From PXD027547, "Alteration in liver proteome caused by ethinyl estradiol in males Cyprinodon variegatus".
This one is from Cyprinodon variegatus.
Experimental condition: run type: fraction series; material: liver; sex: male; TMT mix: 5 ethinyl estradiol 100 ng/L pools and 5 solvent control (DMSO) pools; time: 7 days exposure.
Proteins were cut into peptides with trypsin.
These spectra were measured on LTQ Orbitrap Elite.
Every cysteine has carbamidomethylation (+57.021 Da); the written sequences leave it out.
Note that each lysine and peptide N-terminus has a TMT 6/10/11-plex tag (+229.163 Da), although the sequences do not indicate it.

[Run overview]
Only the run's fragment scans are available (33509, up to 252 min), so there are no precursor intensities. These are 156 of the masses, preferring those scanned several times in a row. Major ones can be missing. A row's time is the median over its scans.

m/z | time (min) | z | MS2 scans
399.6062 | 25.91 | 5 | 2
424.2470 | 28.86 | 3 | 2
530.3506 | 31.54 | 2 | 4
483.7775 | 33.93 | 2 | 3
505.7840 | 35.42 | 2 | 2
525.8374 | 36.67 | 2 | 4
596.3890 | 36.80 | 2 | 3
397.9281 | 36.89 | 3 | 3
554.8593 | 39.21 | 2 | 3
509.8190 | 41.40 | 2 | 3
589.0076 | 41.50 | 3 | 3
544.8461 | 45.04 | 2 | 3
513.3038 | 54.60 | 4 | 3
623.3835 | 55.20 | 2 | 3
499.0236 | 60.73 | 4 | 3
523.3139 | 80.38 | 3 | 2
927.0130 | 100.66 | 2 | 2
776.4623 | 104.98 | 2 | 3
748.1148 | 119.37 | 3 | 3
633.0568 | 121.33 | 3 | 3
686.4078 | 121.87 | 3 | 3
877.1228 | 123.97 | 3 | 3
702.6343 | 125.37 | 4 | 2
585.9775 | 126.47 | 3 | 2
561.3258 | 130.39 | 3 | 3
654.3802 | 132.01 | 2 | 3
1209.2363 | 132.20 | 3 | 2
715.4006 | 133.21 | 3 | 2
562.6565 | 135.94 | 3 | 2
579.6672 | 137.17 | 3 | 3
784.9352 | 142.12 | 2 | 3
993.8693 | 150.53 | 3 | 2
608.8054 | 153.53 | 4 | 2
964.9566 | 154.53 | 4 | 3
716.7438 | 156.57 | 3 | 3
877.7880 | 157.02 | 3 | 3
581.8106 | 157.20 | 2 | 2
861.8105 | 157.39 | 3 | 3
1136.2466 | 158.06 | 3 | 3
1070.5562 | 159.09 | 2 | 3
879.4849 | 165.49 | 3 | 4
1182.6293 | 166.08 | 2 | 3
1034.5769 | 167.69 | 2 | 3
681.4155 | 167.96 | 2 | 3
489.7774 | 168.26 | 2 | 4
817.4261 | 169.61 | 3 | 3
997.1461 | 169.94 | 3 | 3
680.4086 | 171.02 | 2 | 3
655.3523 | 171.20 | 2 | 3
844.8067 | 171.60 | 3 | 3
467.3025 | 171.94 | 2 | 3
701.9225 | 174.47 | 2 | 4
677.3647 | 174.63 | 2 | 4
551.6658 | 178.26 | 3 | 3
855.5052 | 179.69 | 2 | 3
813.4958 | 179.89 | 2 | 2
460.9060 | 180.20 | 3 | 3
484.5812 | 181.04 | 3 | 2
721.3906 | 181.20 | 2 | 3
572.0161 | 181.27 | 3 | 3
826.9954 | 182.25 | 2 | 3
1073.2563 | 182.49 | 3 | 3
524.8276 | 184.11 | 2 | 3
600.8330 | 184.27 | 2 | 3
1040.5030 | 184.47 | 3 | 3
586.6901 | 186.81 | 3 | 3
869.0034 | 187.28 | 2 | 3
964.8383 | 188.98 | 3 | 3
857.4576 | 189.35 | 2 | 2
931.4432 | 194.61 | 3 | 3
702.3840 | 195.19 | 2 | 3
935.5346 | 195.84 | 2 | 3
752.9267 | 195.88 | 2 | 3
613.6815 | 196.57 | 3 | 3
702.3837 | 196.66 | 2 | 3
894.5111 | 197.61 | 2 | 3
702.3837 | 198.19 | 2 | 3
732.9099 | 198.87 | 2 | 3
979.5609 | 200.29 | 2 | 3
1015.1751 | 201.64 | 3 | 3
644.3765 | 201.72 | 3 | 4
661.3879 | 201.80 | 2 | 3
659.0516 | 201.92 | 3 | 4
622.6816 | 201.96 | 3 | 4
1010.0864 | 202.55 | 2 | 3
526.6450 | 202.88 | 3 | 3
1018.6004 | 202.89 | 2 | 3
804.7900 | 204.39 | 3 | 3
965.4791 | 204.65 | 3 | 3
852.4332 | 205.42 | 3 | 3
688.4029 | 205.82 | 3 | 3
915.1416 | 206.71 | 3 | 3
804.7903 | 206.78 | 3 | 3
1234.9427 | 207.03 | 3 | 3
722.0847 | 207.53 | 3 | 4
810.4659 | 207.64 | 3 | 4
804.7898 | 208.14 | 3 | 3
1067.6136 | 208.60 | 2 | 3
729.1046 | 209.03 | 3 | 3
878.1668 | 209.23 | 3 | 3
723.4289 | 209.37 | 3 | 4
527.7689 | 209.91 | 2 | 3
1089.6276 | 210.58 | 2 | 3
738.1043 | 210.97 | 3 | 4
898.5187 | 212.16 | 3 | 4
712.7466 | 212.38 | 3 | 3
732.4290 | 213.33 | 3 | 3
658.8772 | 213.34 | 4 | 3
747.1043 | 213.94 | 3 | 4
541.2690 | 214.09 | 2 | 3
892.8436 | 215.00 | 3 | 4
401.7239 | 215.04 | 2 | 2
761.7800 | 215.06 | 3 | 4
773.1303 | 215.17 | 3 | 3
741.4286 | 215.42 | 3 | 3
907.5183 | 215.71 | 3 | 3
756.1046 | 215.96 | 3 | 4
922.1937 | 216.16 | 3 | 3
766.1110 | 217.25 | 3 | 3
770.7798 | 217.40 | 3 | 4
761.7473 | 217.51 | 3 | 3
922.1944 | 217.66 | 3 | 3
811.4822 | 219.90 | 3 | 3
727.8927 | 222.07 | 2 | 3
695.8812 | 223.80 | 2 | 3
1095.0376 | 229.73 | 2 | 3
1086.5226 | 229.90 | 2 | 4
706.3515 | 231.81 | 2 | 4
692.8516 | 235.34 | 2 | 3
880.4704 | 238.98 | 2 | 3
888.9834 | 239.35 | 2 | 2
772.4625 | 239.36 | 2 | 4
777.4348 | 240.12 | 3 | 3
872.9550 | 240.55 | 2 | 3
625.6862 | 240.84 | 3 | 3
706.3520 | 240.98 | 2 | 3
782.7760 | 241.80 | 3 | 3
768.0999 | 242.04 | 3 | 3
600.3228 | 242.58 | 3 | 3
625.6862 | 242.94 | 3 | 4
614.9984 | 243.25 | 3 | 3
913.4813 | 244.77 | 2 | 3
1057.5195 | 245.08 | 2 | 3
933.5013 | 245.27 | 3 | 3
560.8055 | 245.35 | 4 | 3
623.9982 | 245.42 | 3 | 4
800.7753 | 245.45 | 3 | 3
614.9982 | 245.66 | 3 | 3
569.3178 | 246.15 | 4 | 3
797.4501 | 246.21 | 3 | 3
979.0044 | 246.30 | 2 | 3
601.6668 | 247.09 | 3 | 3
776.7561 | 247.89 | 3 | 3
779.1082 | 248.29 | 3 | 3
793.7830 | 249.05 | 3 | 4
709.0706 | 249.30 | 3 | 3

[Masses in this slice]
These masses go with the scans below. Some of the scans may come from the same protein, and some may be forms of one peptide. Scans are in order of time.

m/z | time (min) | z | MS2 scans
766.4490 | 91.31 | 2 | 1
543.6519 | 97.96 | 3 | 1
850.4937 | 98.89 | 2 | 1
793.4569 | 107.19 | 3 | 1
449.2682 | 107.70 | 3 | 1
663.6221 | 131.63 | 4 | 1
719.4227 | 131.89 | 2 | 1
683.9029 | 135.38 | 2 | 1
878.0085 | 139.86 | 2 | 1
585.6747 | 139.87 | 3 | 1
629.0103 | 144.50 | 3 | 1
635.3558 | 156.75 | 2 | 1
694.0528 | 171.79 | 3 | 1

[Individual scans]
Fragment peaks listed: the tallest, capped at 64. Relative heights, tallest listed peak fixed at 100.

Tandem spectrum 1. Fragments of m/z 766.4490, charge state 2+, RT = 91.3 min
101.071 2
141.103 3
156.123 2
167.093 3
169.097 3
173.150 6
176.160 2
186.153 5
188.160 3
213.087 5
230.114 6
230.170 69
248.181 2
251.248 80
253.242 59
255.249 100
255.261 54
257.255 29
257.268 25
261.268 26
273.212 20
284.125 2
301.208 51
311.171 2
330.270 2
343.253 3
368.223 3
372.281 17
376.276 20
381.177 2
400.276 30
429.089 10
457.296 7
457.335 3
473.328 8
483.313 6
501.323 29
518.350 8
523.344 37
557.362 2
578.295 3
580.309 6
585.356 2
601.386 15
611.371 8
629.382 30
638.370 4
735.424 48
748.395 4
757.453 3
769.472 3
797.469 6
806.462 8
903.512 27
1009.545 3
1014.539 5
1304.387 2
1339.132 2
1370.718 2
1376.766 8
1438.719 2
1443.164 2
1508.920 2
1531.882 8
Candidate: AVTQPAPDFK
Est. probability: 99%
Fragment matches:
  376.276 y1
  523.344 y2
  638.370 y3
  735.424 y4
  806.462 y5
  903.512 y6
  301.208 b1
  400.276 b2
  501.323 b3
  629.382 b4
  797.469 b6
  1009.545 b8
  1014.539 y7-17
  483.313 b3-18
  611.371 b4-18
  273.212 a1
  372.281 a2
  473.328 a3
  601.386 a4
  769.472 a6
  1531.882 parent
  284.125 int APD
  381.177 int PAPD
  101.071 immonium Q
  230.170 intact tag

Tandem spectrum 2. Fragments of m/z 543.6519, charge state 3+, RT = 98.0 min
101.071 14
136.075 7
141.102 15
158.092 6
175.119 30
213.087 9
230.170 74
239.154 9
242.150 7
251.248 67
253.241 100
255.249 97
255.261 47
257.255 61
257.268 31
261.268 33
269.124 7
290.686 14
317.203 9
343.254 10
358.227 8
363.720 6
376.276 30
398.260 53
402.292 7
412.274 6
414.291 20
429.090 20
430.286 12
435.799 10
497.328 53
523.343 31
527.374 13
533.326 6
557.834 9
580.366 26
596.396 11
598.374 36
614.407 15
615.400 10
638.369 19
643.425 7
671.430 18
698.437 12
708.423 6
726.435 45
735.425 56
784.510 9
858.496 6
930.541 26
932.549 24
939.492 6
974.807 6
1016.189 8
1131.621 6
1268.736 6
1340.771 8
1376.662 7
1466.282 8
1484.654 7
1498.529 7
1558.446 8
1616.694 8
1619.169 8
Compared with scan 1, this peptide measures about 97.05 Da heavier. The peaks in common include scan 1's y1, y2, y3 and y4. Shifted by that mass: that scan's b1 to 398.260 (b2 here), b2 to 497.328 (b3 here), b3 to 598.374 (b4 here), b4 to 726.435 (b5 here).
Candidate: PAVTQPAPDFK
Est. probability: 99%
Fragment matches:
  376.276 y1
  523.343 y2
  638.369 y3
  735.425 y4
  398.260 b2
  497.328 b3
  598.374 b4
  726.435 b5
  580.366 b4-18
  708.423 b5-18
  698.437 a5
  101.071 immonium Q
  230.170 intact tag

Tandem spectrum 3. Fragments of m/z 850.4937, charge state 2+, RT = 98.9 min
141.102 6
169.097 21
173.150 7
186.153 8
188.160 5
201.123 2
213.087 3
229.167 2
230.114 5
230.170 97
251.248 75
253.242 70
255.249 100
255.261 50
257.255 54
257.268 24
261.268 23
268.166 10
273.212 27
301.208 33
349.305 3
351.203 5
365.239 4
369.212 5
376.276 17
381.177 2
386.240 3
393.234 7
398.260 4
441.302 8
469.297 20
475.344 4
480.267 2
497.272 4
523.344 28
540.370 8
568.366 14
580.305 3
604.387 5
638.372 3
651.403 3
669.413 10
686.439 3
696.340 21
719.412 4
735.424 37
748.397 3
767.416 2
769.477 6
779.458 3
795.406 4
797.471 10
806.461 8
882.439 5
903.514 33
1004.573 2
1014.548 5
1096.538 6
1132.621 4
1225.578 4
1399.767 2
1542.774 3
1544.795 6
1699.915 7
Relative to scan 2, this peptide measures about 71.04 Da heavier. Recurring here: scan 2's y1, y2, y3 and y4. Moved by the same mass: that scan's b2 to 469.297 (b3 here), b3 to 568.366 (b4 here), b4 to 669.413 (b5 here), b5 to 797.471 (b6 here).
Candidate: APAVTQPAPDFK
Est. probability: 99%
Fragment matches:
  376.276 y1
  523.344 y2
  638.372 y3
  735.424 y4
  806.461 y5
  903.514 y6
  1132.621 y8
  1399.767 y11
  301.208 b1
  398.260 b2
  469.297 b3
  568.366 b4
  669.413 b5
  797.471 b6
  1014.548 y7-17
  651.403 b5-18
  779.458 b6-18
  273.212 a1
  441.302 a3
  540.370 a4
  769.477 a6
  268.166 int PAV
  369.212 int PAVT
  381.177 int PAPD
  497.272 int PAVTQ
  230.170 intact tag

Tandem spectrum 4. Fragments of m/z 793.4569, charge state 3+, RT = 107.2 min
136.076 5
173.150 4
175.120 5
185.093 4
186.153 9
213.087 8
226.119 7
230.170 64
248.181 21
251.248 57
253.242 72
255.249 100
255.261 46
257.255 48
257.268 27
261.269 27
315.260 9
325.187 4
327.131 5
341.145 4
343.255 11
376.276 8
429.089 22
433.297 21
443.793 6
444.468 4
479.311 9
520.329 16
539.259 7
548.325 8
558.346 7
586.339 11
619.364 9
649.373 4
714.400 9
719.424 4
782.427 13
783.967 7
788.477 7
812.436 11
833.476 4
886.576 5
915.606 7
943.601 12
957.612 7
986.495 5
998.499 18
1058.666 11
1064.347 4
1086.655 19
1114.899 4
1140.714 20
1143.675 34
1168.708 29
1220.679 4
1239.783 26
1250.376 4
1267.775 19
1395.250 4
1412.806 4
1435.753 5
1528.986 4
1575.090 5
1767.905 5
Candidate: INEKPQVIADYESGK
Est. probability: 99%
Fragment matches:
  376.276 y1
  433.297 y2
  520.329 y3
  649.373 y4
  325.187 y4^2
  812.436 y5
  998.499 y7
  1435.753 y11
  343.255 b1
  586.339 b3
  943.601 b4
  1168.708 b6
  1267.775 b7
  783.967 b10^2
  315.260 a1
  558.346 a3
  915.606 a4
  1140.714 a6
  1239.783 a7
  136.076 immonium Y
  230.170 intact tag

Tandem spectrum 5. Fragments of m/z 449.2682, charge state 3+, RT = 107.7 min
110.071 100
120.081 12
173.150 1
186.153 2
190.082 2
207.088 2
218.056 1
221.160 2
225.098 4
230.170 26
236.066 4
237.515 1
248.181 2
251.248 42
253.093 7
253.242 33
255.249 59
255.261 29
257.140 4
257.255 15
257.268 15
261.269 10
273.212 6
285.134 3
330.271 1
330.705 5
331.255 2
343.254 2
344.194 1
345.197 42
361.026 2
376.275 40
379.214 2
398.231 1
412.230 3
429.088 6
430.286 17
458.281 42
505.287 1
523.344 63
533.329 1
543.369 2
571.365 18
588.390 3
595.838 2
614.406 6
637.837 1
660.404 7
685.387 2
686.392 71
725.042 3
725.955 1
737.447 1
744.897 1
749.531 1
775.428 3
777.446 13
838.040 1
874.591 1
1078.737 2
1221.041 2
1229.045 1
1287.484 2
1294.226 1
Candidate: DLLDHFK
Est. probability: 99%
Fragment matches:
  376.275 y1
  523.344 y2
  660.404 y3
  330.705 y3^2
  775.428 y4
  345.197 b1
  458.281 b2
  571.365 b3
  686.392 b4
  412.230 b5^2
  379.214 y4-18^2
  430.286 a2
  543.369 a3
  225.098 int DH-28
  253.093 int DH
  257.140 int HF-28
  285.134 int HF
  110.071 immonium H
  120.081 immonium F
  230.170 intact tag

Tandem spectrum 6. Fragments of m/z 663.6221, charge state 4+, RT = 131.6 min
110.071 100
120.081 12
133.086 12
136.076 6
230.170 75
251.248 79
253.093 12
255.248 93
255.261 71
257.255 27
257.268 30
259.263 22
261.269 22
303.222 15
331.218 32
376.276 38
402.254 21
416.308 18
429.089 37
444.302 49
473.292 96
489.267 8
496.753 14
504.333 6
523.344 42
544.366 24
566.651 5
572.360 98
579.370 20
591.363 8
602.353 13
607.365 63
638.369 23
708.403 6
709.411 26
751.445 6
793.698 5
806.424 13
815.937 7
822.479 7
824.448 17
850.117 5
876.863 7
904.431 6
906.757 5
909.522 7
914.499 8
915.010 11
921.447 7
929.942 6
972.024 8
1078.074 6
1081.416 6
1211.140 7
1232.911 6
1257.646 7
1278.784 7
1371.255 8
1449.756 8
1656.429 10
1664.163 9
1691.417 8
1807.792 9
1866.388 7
Candidate: ATAVHN(deam)GEFKDLSLADFK
Est. probability: 90%
Fragment matches:
  376.276 y1
  523.344 y2
  638.369 y3
  822.479 y5
  909.522 y6
  914.499 y12^2
  402.254 b2
  473.292 b3
  572.360 b4
  709.411 b5
  824.448 b6
  972.024 b14^2
  806.424 b6-18
  496.753 b8-18^2
  544.366 a4
  110.071 immonium H
  120.081 immonium F
  230.170 intact tag

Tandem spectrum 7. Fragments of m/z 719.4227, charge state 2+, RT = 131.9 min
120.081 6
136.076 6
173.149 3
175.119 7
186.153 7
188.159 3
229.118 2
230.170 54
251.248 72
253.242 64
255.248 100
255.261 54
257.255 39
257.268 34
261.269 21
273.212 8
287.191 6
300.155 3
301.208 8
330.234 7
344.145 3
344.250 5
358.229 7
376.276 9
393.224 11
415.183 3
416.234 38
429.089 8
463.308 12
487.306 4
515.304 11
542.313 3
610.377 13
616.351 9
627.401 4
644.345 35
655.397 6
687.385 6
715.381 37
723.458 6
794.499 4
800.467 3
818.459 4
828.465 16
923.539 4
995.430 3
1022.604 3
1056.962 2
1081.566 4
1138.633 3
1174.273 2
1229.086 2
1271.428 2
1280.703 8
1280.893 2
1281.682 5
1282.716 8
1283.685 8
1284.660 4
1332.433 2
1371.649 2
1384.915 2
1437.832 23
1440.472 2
Candidate: ADVEAIFSK
Est. probability: 99%
Fragment matches:
  376.276 y1
  463.308 y2
  610.377 y3
  723.458 y4
  794.499 y5
  923.539 y6
  1022.604 y7
  301.208 b1
  416.234 b2
  515.304 b3
  644.345 b4
  715.381 b5
  828.465 b6
  273.212 a1
  487.306 a3
  616.351 a4
  687.385 a5
  800.467 a6
  1437.832 parent
  300.155 int VEA
  344.145 int DVE
  415.183 int DVEA
  120.081 immonium F
  230.170 intact tag

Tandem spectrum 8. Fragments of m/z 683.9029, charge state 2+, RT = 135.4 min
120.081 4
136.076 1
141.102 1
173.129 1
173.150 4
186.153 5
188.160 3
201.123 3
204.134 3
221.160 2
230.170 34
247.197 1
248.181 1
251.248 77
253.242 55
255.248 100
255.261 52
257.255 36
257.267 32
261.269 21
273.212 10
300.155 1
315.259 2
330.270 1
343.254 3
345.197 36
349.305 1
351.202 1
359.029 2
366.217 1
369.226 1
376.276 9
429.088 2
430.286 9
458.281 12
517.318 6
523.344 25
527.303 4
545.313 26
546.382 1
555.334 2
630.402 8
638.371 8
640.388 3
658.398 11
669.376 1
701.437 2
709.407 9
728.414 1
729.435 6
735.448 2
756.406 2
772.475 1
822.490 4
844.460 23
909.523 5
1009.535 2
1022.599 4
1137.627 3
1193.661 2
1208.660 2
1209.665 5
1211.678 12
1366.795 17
Relative to scan 6, this peptide measures about 1284.67 Da lighter. Recurring here: that scan's y1, y2, y3, y5 and y6.
Candidate: DLSLADFK
Est. probability: 99%
Fragment matches:
  376.276 y1
  523.344 y2
  638.371 y3
  709.407 y4
  822.490 y5
  909.523 y6
  1022.599 y7
  345.197 b1
  458.281 b2
  545.313 b3
  658.398 b4
  729.435 b5
  844.460 b6
  527.303 b3-18
  640.388 b4-18
  430.286 a2
  517.318 a3
  630.402 a4
  701.437 a5
  1366.795 parent
  300.155 int LAD
  120.081 immonium F
  230.170 intact tag

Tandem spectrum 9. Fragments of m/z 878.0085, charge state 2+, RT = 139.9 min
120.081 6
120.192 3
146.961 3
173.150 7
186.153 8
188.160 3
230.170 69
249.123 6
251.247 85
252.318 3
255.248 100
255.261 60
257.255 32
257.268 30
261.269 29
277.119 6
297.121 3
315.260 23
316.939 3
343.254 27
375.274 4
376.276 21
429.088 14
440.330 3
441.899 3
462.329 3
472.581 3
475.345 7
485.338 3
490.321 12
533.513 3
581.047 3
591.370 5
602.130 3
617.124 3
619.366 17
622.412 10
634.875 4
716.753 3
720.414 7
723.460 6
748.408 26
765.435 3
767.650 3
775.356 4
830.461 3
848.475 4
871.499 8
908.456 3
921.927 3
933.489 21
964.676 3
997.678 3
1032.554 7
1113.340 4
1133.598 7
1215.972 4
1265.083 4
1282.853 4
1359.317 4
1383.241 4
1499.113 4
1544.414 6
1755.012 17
Candidate: LFEEQGVTFVK
Est. probability: 99%
Fragment matches:
  376.276 y1
  475.345 y2
  622.412 y3
  723.460 y4
  343.254 b1
  490.321 b2
  619.366 b3
  748.408 b4
  933.489 b6
  1032.554 b7
  1133.598 b8
  315.260 a1
  462.329 a2
  591.370 a3
  720.414 a4
  1755.012 parent
  120.081 immonium F
  230.170 intact tag

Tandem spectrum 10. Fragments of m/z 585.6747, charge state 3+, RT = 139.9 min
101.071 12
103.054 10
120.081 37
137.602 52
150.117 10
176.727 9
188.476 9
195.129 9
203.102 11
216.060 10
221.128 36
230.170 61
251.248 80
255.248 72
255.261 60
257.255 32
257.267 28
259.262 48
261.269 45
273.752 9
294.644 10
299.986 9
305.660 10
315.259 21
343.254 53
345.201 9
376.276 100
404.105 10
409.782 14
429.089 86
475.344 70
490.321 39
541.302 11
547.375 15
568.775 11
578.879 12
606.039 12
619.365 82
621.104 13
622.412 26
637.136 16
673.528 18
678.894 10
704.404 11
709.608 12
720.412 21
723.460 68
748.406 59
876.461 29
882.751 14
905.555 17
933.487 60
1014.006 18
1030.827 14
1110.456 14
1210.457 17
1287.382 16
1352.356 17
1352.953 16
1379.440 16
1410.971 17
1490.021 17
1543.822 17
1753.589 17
Same neutral mass as scan 9, in a different charge state and at about the same time. The peaks in common include scan 9's b2, b3, b4, b6, y1, y2, y3 and y4.
Candidate: LFEEQGVTFVK
Est. probability: 99%
Fragment matches:
  376.276 y1
  475.344 y2
  622.412 y3
  723.460 y4
  343.254 b1
  490.321 b2
  619.365 b3
  748.406 b4
  876.461 b5
  933.487 b6
  315.259 a1
  720.412 a4
  101.071 immonium Q
  120.081 immonium F
  230.170 intact tag

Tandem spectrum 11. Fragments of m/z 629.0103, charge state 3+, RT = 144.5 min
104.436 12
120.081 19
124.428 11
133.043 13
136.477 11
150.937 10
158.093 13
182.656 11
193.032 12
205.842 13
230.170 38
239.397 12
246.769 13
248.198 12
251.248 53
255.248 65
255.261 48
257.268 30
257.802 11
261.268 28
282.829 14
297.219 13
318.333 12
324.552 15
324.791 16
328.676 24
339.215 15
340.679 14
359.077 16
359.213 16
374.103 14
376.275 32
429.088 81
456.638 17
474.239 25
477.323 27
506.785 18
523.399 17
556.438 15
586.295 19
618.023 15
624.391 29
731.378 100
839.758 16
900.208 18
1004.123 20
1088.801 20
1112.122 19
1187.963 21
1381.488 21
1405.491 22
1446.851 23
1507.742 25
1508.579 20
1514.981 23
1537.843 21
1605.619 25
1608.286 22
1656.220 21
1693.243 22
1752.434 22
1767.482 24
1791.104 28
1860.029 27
Candidate: EDISGIASCVFTK
Est. probability: 99%
Fragment matches:
  376.275 y1
  477.323 y2
  624.391 y3
  359.213 b1
  474.239 b2
  731.378 b5
  120.081 immonium F
  133.043 immonium C(cam)
  230.170 intact tag

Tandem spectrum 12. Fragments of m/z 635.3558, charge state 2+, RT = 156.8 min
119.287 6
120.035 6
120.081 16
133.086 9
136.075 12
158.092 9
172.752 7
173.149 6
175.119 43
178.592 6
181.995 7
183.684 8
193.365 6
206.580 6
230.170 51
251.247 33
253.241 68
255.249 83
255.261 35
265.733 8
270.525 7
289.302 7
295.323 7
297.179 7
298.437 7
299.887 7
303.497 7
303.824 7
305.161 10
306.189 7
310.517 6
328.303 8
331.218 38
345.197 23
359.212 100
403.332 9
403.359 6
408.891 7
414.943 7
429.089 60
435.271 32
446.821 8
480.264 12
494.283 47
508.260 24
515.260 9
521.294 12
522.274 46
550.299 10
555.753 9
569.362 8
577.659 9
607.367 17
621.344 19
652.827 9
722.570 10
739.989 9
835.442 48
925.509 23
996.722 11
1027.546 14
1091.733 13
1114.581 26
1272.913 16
Candidate: DYIVDLFR
Est. probability: 99%
Fragment matches:
  175.119 y1
  435.271 y3
  550.299 y4
  925.509 y7
  345.197 b1
  508.260 b2
  621.344 b3
  835.442 b5
  158.092 y1-17
  305.161 y2-17
  480.264 a2
  120.081 immonium F
  136.075 immonium Y
  230.170 intact tag

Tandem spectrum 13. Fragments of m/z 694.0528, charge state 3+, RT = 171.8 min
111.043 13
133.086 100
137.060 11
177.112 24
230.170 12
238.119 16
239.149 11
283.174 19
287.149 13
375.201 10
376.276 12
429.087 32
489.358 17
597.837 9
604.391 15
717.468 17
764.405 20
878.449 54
Candidate: EYLENPASMVLDLK
Est. probability: 90%
Fragment matches:
  376.276 y1
  489.358 y2
  604.391 y3
  717.468 y4
  764.405 b4
  878.449 b5
  230.170 intact tag

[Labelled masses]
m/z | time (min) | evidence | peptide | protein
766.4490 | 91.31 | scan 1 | AVTQPAPDFK | Thioredoxin-dependent peroxide reductase, mitochondrial (A0A3Q2GBR6)
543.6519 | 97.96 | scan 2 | PAVTQPAPDFK | Thioredoxin-dependent peroxide reductase, mitochondrial (A0A3Q2GBR6)
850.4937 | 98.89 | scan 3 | APAVTQPAPDFK | Thioredoxin-dependent peroxide reductase, mitochondrial (A0A3Q2GBR6)
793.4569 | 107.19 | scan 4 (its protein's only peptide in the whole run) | INEKPQVIADYESGK | Endothelial differentiation-related factor 1 (A0A3Q2D9X5) (rests on one peptide)
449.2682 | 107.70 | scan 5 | DLLDHFK | ethanolamine-phosphate cytidylyltransferase (A0A3Q2E299)
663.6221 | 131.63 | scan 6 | ATAVHN(deam)GEFKDLSLADFK | Thioredoxin-dependent peroxide reductase, mitochondrial (A0A3Q2GBR6)
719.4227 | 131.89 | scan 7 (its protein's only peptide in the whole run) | ADVEAIFSK | Heterogeneous nuclear ribonucleoprotein C (A0A3Q2ECB0) (rests on one peptide)
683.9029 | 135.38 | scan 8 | DLSLADFK | Thioredoxin-dependent peroxide reductase, mitochondrial (A0A3Q2GBR6)
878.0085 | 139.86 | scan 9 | LFEEQGVTFVK | Lactoylglutathione lyase (A0A3Q2CG04)
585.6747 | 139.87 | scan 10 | LFEEQGVTFVK | Lactoylglutathione lyase (A0A3Q2CG04)
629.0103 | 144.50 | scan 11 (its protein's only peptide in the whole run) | EDISGIASCVFTK | LLGL scribble cell polarity complex component 1 (A0A3Q2G7E5) (rests on one peptide)
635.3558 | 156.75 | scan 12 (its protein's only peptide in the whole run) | DYIVDLFR | Aminopeptidase (A0A3Q2E2Z1) (rests on one peptide)
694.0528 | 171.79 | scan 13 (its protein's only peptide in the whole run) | EYLENPASMVLDLK | Dihydrolipoamide acetyltransferase component of pyruvate dehydrogenase complex (A0A3Q2D7W0) (rests on one peptide)

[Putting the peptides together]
- Scans 1, 2, 3, 6 and 8: 5 peptides of Thioredoxin-dependent peroxide reductase, mitochondrial (A0A3Q2GBR6). These scans cover residues 55-84 of its 248 residues.